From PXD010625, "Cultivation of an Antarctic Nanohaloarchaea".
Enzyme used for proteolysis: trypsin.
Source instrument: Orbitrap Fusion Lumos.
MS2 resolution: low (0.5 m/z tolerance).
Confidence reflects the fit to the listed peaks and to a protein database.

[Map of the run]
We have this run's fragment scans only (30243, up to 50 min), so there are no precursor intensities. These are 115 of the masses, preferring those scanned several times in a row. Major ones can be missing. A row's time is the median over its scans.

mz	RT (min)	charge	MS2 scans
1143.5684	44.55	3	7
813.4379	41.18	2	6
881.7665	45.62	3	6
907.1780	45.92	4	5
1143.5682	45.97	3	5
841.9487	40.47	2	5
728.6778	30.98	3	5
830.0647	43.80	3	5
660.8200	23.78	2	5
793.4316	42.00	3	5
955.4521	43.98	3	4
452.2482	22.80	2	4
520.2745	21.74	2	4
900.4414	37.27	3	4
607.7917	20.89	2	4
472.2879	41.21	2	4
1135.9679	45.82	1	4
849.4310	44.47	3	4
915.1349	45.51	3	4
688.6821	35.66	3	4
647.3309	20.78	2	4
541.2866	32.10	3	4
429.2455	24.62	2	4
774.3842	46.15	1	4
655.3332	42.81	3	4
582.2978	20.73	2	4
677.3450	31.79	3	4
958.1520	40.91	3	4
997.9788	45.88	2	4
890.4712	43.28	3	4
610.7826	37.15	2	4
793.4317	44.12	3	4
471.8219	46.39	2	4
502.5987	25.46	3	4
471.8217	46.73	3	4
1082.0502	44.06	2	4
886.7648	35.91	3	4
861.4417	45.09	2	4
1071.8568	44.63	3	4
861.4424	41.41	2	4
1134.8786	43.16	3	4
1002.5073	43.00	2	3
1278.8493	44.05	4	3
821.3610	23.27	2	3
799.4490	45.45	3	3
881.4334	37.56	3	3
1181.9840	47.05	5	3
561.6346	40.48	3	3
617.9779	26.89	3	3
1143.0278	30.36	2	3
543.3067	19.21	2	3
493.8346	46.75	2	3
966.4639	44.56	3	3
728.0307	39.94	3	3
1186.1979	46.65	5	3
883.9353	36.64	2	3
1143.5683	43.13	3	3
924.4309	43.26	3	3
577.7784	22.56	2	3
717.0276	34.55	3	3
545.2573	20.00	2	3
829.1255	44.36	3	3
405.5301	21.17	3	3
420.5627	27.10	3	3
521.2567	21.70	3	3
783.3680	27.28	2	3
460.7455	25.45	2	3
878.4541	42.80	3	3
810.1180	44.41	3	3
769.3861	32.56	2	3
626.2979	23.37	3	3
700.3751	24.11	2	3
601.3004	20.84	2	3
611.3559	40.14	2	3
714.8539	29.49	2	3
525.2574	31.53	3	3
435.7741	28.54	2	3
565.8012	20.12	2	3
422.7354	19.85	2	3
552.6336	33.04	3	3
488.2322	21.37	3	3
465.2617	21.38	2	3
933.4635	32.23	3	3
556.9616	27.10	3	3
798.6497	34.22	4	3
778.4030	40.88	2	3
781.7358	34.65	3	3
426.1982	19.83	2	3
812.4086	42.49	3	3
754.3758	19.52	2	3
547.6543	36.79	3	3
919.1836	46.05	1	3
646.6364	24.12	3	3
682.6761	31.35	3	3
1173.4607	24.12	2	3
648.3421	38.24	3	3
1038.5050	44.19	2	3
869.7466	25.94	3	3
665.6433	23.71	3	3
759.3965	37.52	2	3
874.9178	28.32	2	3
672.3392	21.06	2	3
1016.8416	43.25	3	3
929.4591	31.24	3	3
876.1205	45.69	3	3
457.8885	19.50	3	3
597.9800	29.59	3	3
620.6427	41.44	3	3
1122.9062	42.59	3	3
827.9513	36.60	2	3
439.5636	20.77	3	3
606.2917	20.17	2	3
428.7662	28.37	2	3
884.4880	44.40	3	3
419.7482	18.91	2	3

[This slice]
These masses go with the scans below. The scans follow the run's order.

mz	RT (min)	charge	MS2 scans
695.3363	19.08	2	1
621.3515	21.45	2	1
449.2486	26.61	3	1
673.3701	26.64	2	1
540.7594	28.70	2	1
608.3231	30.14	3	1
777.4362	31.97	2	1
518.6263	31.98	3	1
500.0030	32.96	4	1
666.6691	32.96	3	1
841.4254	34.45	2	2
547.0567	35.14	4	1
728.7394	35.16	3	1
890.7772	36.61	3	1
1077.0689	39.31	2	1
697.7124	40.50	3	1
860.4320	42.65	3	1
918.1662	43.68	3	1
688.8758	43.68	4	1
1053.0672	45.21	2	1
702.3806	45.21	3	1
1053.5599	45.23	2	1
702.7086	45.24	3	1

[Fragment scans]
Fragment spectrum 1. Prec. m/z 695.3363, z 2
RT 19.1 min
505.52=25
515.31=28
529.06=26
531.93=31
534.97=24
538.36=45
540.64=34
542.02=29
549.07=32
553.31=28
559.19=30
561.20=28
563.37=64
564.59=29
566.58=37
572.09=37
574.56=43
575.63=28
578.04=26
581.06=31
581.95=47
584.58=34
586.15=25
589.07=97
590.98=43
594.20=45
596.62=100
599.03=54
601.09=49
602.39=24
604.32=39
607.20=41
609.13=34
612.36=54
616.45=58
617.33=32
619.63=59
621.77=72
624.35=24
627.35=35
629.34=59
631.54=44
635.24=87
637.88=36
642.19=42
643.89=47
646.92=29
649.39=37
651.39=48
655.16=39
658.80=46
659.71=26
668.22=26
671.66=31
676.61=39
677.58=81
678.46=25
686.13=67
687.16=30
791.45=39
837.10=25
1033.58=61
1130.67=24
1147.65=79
Explained peaks: y7 at 791.45 | y10 +GGQ at 1033.58 | y11 +N at 1147.65 | b7-H2O at 668.22
Sequence: NQNGGQSC[+57.0215]IAGKR, moderate, 65%

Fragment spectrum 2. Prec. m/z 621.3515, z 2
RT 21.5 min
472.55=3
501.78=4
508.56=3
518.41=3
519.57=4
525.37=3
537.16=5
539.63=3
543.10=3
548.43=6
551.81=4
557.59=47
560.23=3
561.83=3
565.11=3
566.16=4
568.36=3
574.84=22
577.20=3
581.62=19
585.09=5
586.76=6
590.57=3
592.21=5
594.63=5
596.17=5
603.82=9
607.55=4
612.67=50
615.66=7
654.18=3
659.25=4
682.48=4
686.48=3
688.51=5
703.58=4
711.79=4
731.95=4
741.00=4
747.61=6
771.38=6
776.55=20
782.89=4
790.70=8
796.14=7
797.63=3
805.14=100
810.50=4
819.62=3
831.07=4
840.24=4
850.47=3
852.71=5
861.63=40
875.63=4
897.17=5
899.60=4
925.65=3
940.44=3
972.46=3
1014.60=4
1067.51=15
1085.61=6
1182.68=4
Explained peaks: y10 at 1014.60 | y11 +A at 1085.61 | b9 at 925.65 | b11 +AA at 1067.51 | precursor-H2O++ at 612.67
Sequence: RAVDVAVDVAAR, very weak, 30%

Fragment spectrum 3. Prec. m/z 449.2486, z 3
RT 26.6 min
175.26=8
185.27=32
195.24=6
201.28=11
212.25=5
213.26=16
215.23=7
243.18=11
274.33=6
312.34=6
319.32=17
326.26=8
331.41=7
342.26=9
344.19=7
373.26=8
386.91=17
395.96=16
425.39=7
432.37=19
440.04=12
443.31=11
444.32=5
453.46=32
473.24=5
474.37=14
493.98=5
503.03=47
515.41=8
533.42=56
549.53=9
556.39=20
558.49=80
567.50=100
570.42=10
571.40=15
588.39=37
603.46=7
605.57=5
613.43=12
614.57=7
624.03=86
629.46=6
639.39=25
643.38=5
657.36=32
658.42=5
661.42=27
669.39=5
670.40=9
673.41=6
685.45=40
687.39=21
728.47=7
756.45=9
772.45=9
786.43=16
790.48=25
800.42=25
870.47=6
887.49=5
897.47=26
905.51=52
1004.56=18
Explained peaks: y1 +R at 175.26 | y3 +SG at 319.32 | y4 +I at 432.37 | y5 +T at 533.42 | y6 +K at 661.42 | y6++ at 331.41 | y7 +E at 790.48 | y7++ at 395.96 | y8 +D at 905.51 | y8++ at 453.46 | y9 +V at 1004.56 | y9++ at 503.03 | y10++ +E at 567.50 | y11++ +L at 624.03 | b2 +VL at 213.26 | b3 +E at 342.26 | b5 +VD at 556.39 | b6 +E at 685.45 | y2-NH3 at 215.23 | y5-H2O at 515.41 | y7-H2O++ at 386.91 | y9-H2O++ at 493.98 | b2-H2O at 195.24 | a2 at 185.27 | precursor-H2O+++ at 443.31
Sequence: VLEVDEKTISGR, very strong, 99%

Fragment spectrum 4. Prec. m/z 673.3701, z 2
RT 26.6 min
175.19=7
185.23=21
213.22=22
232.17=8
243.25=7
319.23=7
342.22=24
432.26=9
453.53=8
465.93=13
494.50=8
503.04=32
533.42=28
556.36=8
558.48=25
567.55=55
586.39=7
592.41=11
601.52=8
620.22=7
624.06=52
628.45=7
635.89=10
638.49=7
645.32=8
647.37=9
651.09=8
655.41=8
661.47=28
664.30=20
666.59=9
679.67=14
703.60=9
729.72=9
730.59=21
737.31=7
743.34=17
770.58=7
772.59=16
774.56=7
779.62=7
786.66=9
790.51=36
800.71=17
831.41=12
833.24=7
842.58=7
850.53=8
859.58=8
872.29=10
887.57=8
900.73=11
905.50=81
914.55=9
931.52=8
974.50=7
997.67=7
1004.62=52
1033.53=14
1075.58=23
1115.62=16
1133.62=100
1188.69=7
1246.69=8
Same neutral mass as scan 3, in a different charge state and at about the same time. Recurring here: scan 3's y6, y7, y8, y8++, y9, y9++, y10++ and y11++.
Explained peaks: y1 +R at 175.19 | y2 +G at 232.17 | y3 +S at 319.23 | y4 +I at 432.26 | y5 +T at 533.42 | y6 +K at 661.47 | y7 +E at 790.51 | y8 +D at 905.50 | y8++ at 453.53 | y9 +V at 1004.62 | y9++ at 503.04 | y10 +E at 1133.62 | y10++ at 567.55 | y11 +L at 1246.69 | y11++ at 624.06 | b2 +VL at 213.22 | b3 +E at 342.22 | b5 +VD at 556.36 | b8 +EKT at 914.55 | b11++ +ISG at 586.39 | y7-H2O at 772.59 | y8-H2O at 887.57 | y10-H2O at 1115.62 | a2 at 185.23 | precursor-H2O++ at 664.30
Sequence: VLEVDEKTISGR, very strong, 99%

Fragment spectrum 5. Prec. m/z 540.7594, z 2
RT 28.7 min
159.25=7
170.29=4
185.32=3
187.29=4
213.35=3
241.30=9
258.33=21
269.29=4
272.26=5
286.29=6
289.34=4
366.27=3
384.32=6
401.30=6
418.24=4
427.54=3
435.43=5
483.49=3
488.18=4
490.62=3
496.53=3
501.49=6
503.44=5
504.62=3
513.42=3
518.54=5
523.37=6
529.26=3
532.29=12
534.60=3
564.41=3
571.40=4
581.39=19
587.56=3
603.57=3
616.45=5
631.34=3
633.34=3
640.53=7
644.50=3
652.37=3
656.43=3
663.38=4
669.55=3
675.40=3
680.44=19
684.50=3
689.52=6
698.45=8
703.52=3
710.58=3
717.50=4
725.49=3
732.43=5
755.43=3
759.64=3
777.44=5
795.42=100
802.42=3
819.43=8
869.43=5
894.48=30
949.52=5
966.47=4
Explained peaks: y2 +NR at 289.34 | y3 +E at 418.24 | y4 +Y at 581.39 | y5 +V at 680.44 | y6 +D at 795.42 | y7 +V at 894.48 | b2 +WV at 286.29 | y2-NH3 at 272.26 | y6-H2O at 777.44 | a2 at 258.33
Sequence: WVDVYENR, very strong, 99%

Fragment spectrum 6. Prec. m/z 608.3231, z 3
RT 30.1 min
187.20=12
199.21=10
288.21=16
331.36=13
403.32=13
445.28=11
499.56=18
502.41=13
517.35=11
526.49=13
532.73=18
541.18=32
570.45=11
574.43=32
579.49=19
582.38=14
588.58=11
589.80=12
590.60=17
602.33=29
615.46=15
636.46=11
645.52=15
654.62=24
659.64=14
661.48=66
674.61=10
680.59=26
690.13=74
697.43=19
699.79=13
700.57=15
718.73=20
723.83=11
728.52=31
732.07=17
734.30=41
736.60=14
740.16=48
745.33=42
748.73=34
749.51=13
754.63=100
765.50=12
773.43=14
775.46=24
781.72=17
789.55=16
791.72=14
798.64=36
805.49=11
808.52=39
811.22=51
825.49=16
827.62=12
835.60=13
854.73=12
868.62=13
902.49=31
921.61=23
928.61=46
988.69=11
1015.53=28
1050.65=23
Explained peaks: y4 at 517.35 | y5 +G at 574.43 | y6 +S at 661.48 | y6++ at 331.36 | y7 +F at 808.52 | y8 +L at 921.61 | y9 +E at 1050.65 | y11++ +EK at 654.62 | y12++ +A at 690.13 | y13++ +E at 754.63 | y14++ +I at 811.22 | y14+++ at 541.18 | y15++ +D at 868.62 | b4 at 445.28 | b7 +AEK at 773.43 | b8 +E at 902.49 | b9 +L at 1015.53 | a3 at 288.21
Sequence: SDIEAEKELFSGTVK[+14.0157]R, moderate, 80% or SDIEAEKELFSGTVKR[+14.0157], very weak, 5%
The peaks do not settle the modification site.

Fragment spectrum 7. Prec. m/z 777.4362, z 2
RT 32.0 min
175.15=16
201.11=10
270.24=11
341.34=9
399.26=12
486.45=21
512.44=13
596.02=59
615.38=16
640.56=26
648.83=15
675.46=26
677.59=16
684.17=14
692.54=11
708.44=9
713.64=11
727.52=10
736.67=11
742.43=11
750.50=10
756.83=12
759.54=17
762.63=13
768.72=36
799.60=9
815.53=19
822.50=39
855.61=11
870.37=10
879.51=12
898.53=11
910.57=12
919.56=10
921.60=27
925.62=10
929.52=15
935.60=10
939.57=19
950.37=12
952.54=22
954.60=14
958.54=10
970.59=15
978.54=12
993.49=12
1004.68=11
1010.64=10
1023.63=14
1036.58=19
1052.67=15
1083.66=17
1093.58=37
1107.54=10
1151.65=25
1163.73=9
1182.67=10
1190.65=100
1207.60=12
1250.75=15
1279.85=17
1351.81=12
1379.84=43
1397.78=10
Explained peaks: y1 +R at 175.15 | y5 at 615.38 | y7 +AE at 815.53 | y8++ +R at 486.45 | y12++ at 692.54 | b9 at 939.57 | b10 +L at 1052.67 | b11 +V at 1151.65 | b12 +V at 1250.75 | b13 +E at 1379.84 | y8-NH3 at 954.60 | y9-NH3 at 1083.66 | y10-NH3 at 1182.67 | b9-H2O at 921.60 | a13 at 1351.81 | precursor-H2O++ at 768.72
Sequence: GLSPVERAELVVER, very strong, 99%

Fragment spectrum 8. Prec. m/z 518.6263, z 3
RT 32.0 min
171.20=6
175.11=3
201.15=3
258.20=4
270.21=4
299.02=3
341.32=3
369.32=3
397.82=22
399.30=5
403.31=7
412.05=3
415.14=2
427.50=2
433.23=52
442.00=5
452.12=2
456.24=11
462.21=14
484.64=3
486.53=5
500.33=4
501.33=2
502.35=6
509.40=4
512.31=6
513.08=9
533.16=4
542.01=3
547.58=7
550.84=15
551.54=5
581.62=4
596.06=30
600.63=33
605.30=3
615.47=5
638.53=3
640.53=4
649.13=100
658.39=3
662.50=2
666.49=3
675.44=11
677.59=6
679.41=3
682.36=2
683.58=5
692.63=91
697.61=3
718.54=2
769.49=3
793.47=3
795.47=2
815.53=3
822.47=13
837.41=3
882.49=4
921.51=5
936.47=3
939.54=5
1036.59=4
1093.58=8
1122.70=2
The same neutral mass as scan 7, in a different charge state and at about the same time. Shared peaks include that scan's b9, y1, y5, y7, y8++ and y12++.
Explained peaks: y1 +R at 175.11 | y3 +VE at 403.31 | y4 +V at 502.35 | y5 +L at 615.47 | y7 +AE at 815.53 | y8++ +R at 486.53 | y9++ +E at 550.84 | y10++ +V at 600.63 | y11++ +P at 649.13 | y11+++ at 433.23 | y12++ +S at 692.63 | y12+++ at 462.21 | b2 +GL at 171.20 | b3 +S at 258.20 | b9 at 939.54 | y12-H2O+++ at 456.24 | precursor-H2O+++ at 513.08
Sequence: GLSPVERAELVVER, very strong, 99%

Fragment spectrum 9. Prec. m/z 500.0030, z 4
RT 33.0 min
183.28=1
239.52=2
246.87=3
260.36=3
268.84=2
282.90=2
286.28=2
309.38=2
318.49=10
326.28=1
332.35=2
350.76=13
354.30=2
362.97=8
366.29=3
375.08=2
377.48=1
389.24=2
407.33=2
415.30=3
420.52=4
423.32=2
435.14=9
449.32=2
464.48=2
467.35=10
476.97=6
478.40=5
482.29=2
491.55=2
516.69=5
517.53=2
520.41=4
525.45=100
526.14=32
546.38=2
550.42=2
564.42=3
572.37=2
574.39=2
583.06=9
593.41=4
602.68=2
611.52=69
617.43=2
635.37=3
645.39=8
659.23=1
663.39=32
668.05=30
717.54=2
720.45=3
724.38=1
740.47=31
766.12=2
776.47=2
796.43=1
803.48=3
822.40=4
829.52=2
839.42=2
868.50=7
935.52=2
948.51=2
Explained peaks: y3 +RFR at 478.40 | y4 +D at 593.41 | y5++ +M at 362.97 | y7++ +ID at 476.97 | y8++ +P at 525.45 | y8+++ at 350.76 | y9++ +D at 583.06 | y10++ +G at 611.52 | y11++ +I at 668.05 | b3 +LDH at 366.29 | b4 +T at 467.35 | b5 +P at 564.42 | b5++ at 282.90 | b6 +V at 663.39 | b4-H2O at 449.32 | b5-H2O at 546.38 | b6-H2O at 645.39
Sequence: LDHTPVIGDPIDMDRFR, very strong, 99%

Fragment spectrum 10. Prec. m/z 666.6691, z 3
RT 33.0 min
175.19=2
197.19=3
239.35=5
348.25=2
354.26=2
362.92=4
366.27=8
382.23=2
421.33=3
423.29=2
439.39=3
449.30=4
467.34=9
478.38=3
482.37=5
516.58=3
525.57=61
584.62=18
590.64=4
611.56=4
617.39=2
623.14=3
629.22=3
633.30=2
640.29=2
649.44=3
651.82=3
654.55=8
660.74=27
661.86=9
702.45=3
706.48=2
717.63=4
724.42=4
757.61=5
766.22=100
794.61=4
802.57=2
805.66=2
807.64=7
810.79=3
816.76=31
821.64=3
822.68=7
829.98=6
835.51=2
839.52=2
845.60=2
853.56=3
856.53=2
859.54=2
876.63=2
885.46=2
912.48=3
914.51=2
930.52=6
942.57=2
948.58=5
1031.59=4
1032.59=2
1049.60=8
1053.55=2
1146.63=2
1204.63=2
Explained peaks: y1 +R at 175.19 | y3 +RF at 478.38 | y5 +MD at 724.42 | y5++ at 362.92 | y6 +D at 839.52 | y8 +PI at 1049.60 | y8++ at 525.57 | y10++ +GD at 611.56 | y12++ +VI at 717.63 | y13++ +P at 766.22 | y14++ +T at 816.76 | b3 +LDH at 366.27 | b4 +T at 467.34 | b9 at 948.58 | y8-H2O at 1031.59 | y10-NH3 at 1204.63 | y15-H2O+++ at 584.62 | b3-H2O at 348.25 | b4-H2O at 449.30 | b9-H2O at 930.52 | precursor-H2O+++ at 660.74 | y8-H2O isotope at 1032.59
Sequence: LDHTPVIGDPIDMDRFR selected as M+1, very strong, 99%

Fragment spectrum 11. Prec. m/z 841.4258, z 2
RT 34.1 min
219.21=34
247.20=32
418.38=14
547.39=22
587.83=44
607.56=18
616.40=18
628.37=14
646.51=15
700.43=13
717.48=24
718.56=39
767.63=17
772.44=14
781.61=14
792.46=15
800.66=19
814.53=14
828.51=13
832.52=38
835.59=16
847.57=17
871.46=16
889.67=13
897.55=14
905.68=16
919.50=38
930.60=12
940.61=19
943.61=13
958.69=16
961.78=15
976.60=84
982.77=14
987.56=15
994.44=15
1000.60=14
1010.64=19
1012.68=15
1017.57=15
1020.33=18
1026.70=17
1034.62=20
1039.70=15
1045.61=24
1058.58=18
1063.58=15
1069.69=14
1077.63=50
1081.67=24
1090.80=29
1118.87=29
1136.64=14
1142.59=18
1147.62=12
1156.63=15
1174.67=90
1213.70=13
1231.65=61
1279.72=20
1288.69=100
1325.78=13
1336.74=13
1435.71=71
Explained peaks: y4 at 418.38 | y5 +E at 547.39 | y6 +V at 646.51 | y7 +A at 717.48 | y9 +SD at 919.50 | y10 +G at 976.60 | y11 +T at 1077.63 | y12 +P at 1174.67 | y12++ at 587.83 | y13 +G at 1231.65 | y13++ at 616.40 | y14 +G at 1288.69 | y15 +F at 1435.71 | y15++ at 718.56 | b2 +FV at 247.20 | y7-NH3 at 700.43 | y8-H2O at 814.53 | y12-H2O at 1156.63 | y13-H2O at 1213.70 | a2 at 219.21
Sequence: FVFGGPTGSDAVEASIK, very strong, 99%

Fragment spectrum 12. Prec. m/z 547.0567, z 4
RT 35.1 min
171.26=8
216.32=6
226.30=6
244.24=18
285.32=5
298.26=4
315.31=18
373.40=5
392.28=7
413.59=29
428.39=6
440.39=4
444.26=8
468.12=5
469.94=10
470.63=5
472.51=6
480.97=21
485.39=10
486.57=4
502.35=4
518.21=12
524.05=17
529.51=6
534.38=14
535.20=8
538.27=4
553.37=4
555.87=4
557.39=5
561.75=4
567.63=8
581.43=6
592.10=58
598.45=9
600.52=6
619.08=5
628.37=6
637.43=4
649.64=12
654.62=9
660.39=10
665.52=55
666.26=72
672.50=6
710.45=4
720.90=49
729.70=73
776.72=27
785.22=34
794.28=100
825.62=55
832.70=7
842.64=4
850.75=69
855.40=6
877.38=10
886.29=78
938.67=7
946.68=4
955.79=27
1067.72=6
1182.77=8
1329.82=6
Explained peaks: y3 +VVR at 373.40 | y4 +V at 472.51 | y5 +K at 600.52 | y7 +PK at 825.62 | y7++ at 413.59 | y8 +I at 938.67 | y8++ at 469.94 | y9 +E at 1067.72 | y9++ at 534.38 | y10 +D at 1182.77 | y10++ at 592.10 | y11 +F at 1329.82 | y11++ at 665.52 | y12++ +Q at 729.70 | y13++ +E at 794.28 | y14++ +L at 850.75 | y14+++ at 567.63 | y15++ +A at 886.29 | b2 +GI at 171.26 | b3 +N at 285.32 | b5 +EA at 485.39 | b6 +L at 598.45 | b8 +EQ at 855.40 | b17++ at 955.79 | b5-NH3 at 468.12 | b6-NH3 at 581.43 | y15-H2O++ or y15-NH3++ at 877.38 | b5 isotope at 486.57
Sequence: GINEALEQFDEIPKKVVVR selected as M+1, very strong, 99%

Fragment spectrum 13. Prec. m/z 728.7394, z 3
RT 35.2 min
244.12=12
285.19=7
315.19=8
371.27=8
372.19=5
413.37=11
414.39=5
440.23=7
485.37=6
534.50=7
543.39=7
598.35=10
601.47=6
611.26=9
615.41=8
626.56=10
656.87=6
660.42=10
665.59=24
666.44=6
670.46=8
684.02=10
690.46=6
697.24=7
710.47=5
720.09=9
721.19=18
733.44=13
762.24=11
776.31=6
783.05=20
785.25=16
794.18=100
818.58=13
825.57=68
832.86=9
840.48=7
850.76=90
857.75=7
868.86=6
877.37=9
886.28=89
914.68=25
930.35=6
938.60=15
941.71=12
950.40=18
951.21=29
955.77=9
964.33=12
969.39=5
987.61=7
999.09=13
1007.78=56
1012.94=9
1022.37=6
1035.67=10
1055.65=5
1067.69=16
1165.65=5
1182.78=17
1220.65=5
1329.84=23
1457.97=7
Explained peaks: y7 at 825.57 | y7++ at 413.37 | y8 +I at 938.60 | y9 +E at 1067.69 | y9++ at 534.50 | y10 +D at 1182.78 | y11 +F at 1329.84 | y11++ at 665.59 | y12 +Q at 1457.97 | y13++ +E at 794.18 | y14++ +L at 850.76 | y15++ +A at 886.28 | y16++ +E at 950.40 | y17++ +N at 1007.78 | b3 +GIN at 285.19 | b5 +EA at 485.37 | b6 +L at 598.35 | y10-NH3 at 1165.65 | y16-H2O++ at 941.71 | b13-H2O++ at 720.09
Sequence: GINEALEQFDEIPKKVVVR, very strong, 99%

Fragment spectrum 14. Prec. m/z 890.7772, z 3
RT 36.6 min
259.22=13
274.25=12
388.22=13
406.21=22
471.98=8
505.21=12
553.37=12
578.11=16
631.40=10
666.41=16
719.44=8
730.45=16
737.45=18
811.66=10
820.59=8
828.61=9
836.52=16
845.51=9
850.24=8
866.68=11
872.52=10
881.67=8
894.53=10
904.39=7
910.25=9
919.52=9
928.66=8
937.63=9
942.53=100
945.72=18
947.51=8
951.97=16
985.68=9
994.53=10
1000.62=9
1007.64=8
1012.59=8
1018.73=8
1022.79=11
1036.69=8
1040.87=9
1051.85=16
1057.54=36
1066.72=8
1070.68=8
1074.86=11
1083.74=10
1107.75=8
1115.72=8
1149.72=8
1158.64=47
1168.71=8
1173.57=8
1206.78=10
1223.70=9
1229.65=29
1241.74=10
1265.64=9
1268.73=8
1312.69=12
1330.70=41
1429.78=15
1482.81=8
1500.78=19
Explained peaks: y2 +VR at 274.25 | y5 +IED at 631.40 | y6 +V at 730.45 | y7 +D at 845.51 | y8 +P at 942.53 | y8++ at 471.98 | y10 +TD at 1158.64 | y11 +A at 1229.65 | y12 +T at 1330.70 | y13 +V at 1429.78 | y14 +A at 1500.78 | y22++ at 1083.74 | y24++ +FV at 1206.78 | b2 +EE at 259.22 | b3 +F at 406.21 | b4 +V at 505.21 | b13 at 1241.74 | y12-H2O at 1312.69 | y14-H2O at 1482.81 | b3-H2O at 388.22 | b13-H2O at 1223.70 | b19-H2O++ at 904.39 | y9 or b11 at 1057.54
Sequence: EEFVPAAGQGAIAVTATDPDVIEDVR, very strong, 99%

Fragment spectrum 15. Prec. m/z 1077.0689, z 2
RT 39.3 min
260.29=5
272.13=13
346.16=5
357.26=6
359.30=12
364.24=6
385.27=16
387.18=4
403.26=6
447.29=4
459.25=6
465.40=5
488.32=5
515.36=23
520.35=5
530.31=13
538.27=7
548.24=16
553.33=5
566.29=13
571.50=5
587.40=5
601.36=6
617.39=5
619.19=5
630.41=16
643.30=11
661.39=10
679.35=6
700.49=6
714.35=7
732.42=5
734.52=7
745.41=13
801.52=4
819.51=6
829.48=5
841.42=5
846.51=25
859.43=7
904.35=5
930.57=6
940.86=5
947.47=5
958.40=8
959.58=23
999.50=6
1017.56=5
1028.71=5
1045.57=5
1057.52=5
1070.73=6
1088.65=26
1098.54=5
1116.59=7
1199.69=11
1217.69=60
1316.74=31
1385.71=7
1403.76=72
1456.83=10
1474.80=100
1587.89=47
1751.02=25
Explained peaks: y2 +IK at 260.29 | y3 +V at 359.30 | y5 +GV at 515.36 | y6 +D at 630.41 | y7 +D at 745.41 | y8 +T at 846.51 | y9 +I at 959.58 | y10 +E at 1088.65 | y11 +E at 1217.69 | y12 +V at 1316.74 | y13 +S at 1403.76 | y14 +A at 1474.80 | y15 +I at 1587.89 | y16 +Y at 1751.02 | b4 at 403.26 | b5 +Y at 566.29 | b6 +I at 679.35 | y8-NH3 at 829.48 | y10-H2O at 1070.73 | y11-H2O at 1199.69 | y13-H2O at 1385.71 | y14-H2O at 1456.83 | y19-H2O++ at 1017.56 | b3-H2O at 272.13 | b4-H2O at 385.27 | b5-H2O at 548.24 | b6-H2O at 661.39 | b7-H2O at 732.42 | b8-H2O at 819.51 | a5 at 538.27
Sequence: TTSLYIASVEEITDDGVVIK, very strong, 99%

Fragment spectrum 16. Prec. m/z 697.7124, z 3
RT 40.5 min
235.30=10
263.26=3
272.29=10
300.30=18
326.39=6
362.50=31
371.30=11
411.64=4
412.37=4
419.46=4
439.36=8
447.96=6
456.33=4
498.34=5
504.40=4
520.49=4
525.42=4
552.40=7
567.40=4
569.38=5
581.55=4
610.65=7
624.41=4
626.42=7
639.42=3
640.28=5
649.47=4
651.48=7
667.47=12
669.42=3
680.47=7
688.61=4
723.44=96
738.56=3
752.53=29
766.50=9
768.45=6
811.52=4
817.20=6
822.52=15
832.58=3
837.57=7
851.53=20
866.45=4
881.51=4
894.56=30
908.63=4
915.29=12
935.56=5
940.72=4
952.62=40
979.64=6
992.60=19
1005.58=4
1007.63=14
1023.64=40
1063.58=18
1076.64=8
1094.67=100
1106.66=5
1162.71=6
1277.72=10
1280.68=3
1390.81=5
Explained peaks: y4 at 498.34 | y5 +A at 569.38 | y7 +PG at 723.44 | y7++ at 362.50 | y8 +V at 822.52 | y9 +L at 935.56 | y10 +G at 992.60 | y11 +A at 1063.58 | y12 +V at 1162.71 | y13 +D at 1277.72 | y13++ at 639.42 | y14 +L at 1390.81 | y15++ +L at 752.53 | y16++ +E at 817.20 | y18++ +PV at 915.29 | b2 +YV at 263.26 | y5-NH3 at 552.40 | a2 at 235.30
Sequence: YVPVELLDVAGLVPGAHEGR, very strong, 99%

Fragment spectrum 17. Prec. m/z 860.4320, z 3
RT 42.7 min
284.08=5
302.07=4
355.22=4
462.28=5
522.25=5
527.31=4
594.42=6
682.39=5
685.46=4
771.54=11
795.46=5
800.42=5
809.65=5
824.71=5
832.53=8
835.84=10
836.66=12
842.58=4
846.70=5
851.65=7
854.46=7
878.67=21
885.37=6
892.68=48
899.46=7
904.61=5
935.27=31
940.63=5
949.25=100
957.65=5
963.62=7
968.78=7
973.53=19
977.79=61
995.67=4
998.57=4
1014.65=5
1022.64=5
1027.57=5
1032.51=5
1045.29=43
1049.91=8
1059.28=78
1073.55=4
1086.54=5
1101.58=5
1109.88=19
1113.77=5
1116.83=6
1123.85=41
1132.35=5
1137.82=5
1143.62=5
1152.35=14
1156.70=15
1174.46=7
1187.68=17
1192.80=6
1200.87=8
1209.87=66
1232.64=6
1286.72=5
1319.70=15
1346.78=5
Explained peaks: y5 at 462.28 | y7 +GY at 682.39 | y8 +L at 795.46 | y17++ at 904.61 | b5 at 527.31 | b9 at 973.53 | b11 +VD at 1187.68 | b11++ at 594.42 | b12 +V at 1286.72 | b15++ +VRE at 835.84 | b16++ +L at 892.68 | b17++ +L at 949.25 | b18++ +G at 977.79 | b19++ +Y at 1059.28 | b20++ +E at 1123.85 | b22++ +GD at 1209.87 | b7 or b14++ at 771.54 | b21++ or y21-H2O++ at 1152.35
Sequence: AGERIPFSDVDVVRELLGYEGDAA selected as M+1, very strong, 99%

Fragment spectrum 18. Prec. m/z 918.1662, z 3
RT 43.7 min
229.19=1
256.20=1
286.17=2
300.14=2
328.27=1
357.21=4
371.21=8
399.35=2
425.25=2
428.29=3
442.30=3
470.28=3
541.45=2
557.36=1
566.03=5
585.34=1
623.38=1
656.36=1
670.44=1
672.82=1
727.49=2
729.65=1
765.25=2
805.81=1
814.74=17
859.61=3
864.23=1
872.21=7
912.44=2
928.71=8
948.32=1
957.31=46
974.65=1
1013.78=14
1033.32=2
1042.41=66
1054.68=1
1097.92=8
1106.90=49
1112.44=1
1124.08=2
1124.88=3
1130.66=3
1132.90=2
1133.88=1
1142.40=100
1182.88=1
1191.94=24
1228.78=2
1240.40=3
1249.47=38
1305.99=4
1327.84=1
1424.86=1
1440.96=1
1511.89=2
Explained peaks: y7 at 859.61 | y9 +RD at 1130.66 | y9++ at 566.03 | y13++ at 765.25 | y14++ +V at 814.74 | y15++ +D at 872.21 | y16++ +I at 928.71 | y17++ +G at 957.31 | y18++ +L at 1013.78 | y19++ +G at 1042.41 | y20++ +E at 1106.90 | y21++ +A at 1142.40 | y22++ +V at 1191.94 | y23++ +D at 1249.47 | y24++ +I at 1305.99 | b4 at 371.21 | b5 +V at 470.28 | y2-NH3 at 286.17 | y23-H2O++ at 1240.40 | a5 at 442.30
Sequence: AAIDVAEGLGIDVALVDRDIQTTIQR, very strong, 99%

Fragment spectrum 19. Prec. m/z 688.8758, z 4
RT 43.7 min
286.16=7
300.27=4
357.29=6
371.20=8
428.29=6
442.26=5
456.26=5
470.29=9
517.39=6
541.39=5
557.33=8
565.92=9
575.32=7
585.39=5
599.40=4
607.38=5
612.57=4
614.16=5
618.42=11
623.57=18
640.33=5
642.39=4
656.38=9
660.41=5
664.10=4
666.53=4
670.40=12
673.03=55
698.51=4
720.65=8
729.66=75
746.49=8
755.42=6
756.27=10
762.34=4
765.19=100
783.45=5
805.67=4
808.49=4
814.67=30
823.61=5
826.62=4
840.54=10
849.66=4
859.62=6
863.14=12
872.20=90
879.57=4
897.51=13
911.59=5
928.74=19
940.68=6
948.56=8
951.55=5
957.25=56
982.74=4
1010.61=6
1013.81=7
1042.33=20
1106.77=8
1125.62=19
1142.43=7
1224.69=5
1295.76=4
The same neutral mass as scan 18, at another charge and at about the same time. The peaks in common include scan 18's y13++, y14++, y15++, y16++, y17++, y18++, y19++ and y20++.
Explained peaks: y4 at 517.39 | y5 +T at 618.42 | y6 +Q at 746.49 | y7 +I at 859.62 | y9++ +RD at 565.92 | y10++ +D at 623.57 | y11++ +V at 673.03 | y12++ +L at 729.66 | y13++ +A at 765.19 | y14++ +V at 814.67 | y15++ +D at 872.20 | y16++ +I at 928.74 | y17++ +G at 957.25 | y18++ +L at 1013.81 | y19++ +G at 1042.33 | y20++ +E at 1106.77 | b4 at 371.20 | b5 +V at 470.29 | b6 +A at 541.39 | b7 +E at 670.40 | b9 +GL at 840.54 | b10 +G at 897.51 | b11 +I at 1010.61 | b12 +D at 1125.62 | b13 +V at 1224.69 | b14 +A at 1295.76 | y2-NH3 at 286.16 | y15-H2O++ at 863.14 | b10-H2O at 879.57 | a7 at 642.39
Sequence: AAIDVAEGLGIDVALVDRDIQTTIQR, very strong, 99%

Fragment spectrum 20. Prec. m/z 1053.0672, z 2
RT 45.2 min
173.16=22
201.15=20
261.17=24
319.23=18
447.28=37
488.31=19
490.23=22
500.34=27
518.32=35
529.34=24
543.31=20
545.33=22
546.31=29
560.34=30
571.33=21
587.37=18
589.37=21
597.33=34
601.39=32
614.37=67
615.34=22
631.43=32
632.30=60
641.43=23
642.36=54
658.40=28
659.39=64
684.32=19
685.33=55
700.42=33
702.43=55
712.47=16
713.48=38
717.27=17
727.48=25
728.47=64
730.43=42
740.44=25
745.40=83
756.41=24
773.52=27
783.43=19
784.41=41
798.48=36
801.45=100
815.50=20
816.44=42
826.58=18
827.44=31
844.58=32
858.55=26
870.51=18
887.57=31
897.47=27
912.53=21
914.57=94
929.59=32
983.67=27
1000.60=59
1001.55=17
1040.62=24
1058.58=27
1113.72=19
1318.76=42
Explained peaks: y2 +LE at 261.17 | y4 +VS at 447.28 | y5 +L at 560.34 | b5 at 546.31 | b6 +I at 659.39 | b7 +A at 730.43 | b8 +A at 801.45 | b9 +I at 914.57 | b11 +SG at 1058.58 | b13 +PY at 1318.76 | y5-NH3 at 543.31 | b5-NH3 at 529.34 | b6-H2O at 641.43 | b6-NH3 at 642.36 | b7-H2O at 712.47 | b7-NH3 at 713.48 | b8-H2O at 783.43 | b8-NH3 at 784.41 | b9-NH3 at 897.47 | b11-H2O at 1040.62 | a5 at 518.32 | a6 at 631.43 | a7 at 702.43 | a8 at 773.52
Sequence: VNGFQIAAISGPYLNLVSLE, very strong, 99%

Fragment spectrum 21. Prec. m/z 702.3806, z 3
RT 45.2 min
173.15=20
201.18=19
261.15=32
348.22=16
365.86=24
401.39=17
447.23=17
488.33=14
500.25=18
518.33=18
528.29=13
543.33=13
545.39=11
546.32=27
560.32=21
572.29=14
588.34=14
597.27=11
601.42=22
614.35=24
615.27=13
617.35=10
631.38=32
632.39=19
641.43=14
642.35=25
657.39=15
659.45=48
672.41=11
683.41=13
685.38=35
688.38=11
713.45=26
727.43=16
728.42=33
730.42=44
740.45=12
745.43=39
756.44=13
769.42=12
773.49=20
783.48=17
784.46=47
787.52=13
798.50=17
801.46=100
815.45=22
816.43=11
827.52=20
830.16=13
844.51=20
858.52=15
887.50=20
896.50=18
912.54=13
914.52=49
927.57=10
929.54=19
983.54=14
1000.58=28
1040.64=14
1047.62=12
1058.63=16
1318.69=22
The same neutral mass as scan 20, in a different charge state and at about the same time. Shared peaks include that scan's b7, b8, b9, b11, b13, y2, y4 and y5.
Explained peaks: y2 +LE at 261.15 | y3 +S at 348.22 | y4 +V at 447.23 | y5 +L at 560.32 | y7 +LN at 787.52 | y9 +PY at 1047.62 | b5 at 546.32 | b6 +I at 659.45 | b7 +A at 730.42 | b8 +A at 801.46 | b9 +I at 914.52 | b11 +SG at 1058.63 | b13 +PY at 1318.69 | b16++ +LNL at 830.16 | y6-NH3 at 657.39 | b5-H2O at 528.29 | b6-H2O at 641.43 | b6-NH3 at 642.35 | b8-H2O at 783.48 | b8-NH3 at 784.46 | b9-H2O at 896.50 | b10-H2O at 983.54 | a5 at 518.33 | a6 at 631.38 | b15++ or a8 at 773.49
Sequence: VNGFQIAAISGPYLNLVSLE, very strong, 99%

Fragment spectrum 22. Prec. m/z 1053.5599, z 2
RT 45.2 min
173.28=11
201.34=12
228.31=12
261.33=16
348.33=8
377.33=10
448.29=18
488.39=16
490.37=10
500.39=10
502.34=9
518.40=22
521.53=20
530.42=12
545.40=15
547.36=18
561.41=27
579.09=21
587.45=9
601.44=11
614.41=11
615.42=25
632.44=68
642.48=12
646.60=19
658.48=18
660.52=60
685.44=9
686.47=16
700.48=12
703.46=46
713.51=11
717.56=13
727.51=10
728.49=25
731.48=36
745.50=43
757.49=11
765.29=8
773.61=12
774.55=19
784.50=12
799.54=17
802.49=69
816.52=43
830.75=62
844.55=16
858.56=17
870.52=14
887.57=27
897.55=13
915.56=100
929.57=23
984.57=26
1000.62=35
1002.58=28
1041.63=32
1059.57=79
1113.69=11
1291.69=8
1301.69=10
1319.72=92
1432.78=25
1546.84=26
Explained peaks: y2 +LE at 261.33 | y3 +S at 348.33 | b5 at 547.36 | b6 +I at 660.52 | b7 +A at 731.48 | b8 +A at 802.49 | b9 +I at 915.56 | b10 +S at 1002.58 | b11 +G at 1059.57 | b13 +PY at 1319.72 | b14 +L at 1432.78 | b15 +N at 1546.84 | b6-H2O at 642.48 | b7-H2O at 713.51 | b8-H2O at 784.50 | b9-H2O at 897.55 | b10-H2O at 984.57 | b11-H2O at 1041.63 | b13-H2O at 1301.69 | a6 at 632.44 | a7 at 703.46 | a8 at 774.55 | a9 at 887.57 | a13 at 1291.69
Sequence: VN[+0.9840]GFQIAAISGPYLNLVSLE, strong, 90%

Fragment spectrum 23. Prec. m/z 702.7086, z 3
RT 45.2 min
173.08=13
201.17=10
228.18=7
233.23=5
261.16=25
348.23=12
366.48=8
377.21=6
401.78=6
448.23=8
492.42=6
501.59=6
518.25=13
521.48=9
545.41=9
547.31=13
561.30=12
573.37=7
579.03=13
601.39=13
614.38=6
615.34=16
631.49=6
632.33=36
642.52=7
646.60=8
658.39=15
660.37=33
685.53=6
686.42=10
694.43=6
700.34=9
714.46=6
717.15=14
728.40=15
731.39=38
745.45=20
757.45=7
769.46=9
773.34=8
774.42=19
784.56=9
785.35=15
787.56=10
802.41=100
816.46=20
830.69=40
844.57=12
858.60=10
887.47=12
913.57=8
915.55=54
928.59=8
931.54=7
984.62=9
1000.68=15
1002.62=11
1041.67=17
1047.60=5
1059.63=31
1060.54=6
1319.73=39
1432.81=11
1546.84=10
The same neutral mass as scan 22, in a different charge state and at about the same time. Recurring here: that scan's b9, b10, b11, b13, b14, b15, y2 and y3.
Explained peaks: y2 +LE at 261.16 | y3 +S at 348.23 | y7 at 787.56 | y9 +PY at 1047.60 | b5 at 547.31 | b7 +IA at 731.39 | b8 +A at 802.41 | b8++ at 401.78 | b9 +I at 915.55 | b10 +S at 1002.62 | b11 +G at 1059.63 | b12++ +P at 579.03 | b13 +Y at 1319.73 | b14 +L at 1432.81 | b14++ at 717.15 | b15 +N at 1546.84 | b16++ +L at 830.69 | y7-H2O at 769.46 | b6-H2O at 642.52 | b7-NH3 at 714.46 | b8-NH3 at 785.35 | b10-H2O at 984.62 | b11-H2O at 1041.67 | b11-H2O++ at 521.48 | b6 or b13++ at 660.37 | b11 isotope at 1060.54
Sequence: VN[+0.9840]GFQIAAISGPYLNLVSLE, strong, 90%

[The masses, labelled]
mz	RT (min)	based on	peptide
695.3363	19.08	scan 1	NQNGGQSC[+57.0215]IAGKR (uncertain)
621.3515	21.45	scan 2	RAVDVAVDVAAR (only a guess)
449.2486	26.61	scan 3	VLEVDEKTISGR
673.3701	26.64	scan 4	VLEVDEKTISGR
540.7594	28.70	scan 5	WVDVYENR
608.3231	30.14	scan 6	SDIEAEKELFSGTVK[+14.0157]R (site uncertain)
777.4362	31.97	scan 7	GLSPVERAELVVER
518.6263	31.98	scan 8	GLSPVERAELVVER
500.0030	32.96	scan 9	LDHTPVIGDPIDMDRFR
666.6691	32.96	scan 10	LDHTPVIGDPIDMDRFR selected as M+1
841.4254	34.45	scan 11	FVFGGPTGSDAVEASIK
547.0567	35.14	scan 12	GINEALEQFDEIPKKVVVR selected as M+1
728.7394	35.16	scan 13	GINEALEQFDEIPKKVVVR
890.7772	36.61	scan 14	EEFVPAAGQGAIAVTATDPDVIEDVR
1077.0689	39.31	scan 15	TTSLYIASVEEITDDGVVIK
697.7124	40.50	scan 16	YVPVELLDVAGLVPGAHEGR
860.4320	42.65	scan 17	AGERIPFSDVDVVRELLGYEGDAA selected as M+1
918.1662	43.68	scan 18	AAIDVAEGLGIDVALVDRDIQTTIQR
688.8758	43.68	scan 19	AAIDVAEGLGIDVALVDRDIQTTIQR
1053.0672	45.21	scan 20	VNGFQIAAISGPYLNLVSLE
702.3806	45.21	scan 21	VNGFQIAAISGPYLNLVSLE
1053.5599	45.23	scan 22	VN[+0.9840]GFQIAAISGPYLNLVSLE
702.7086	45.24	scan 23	VN[+0.9840]GFQIAAISGPYLNLVSLE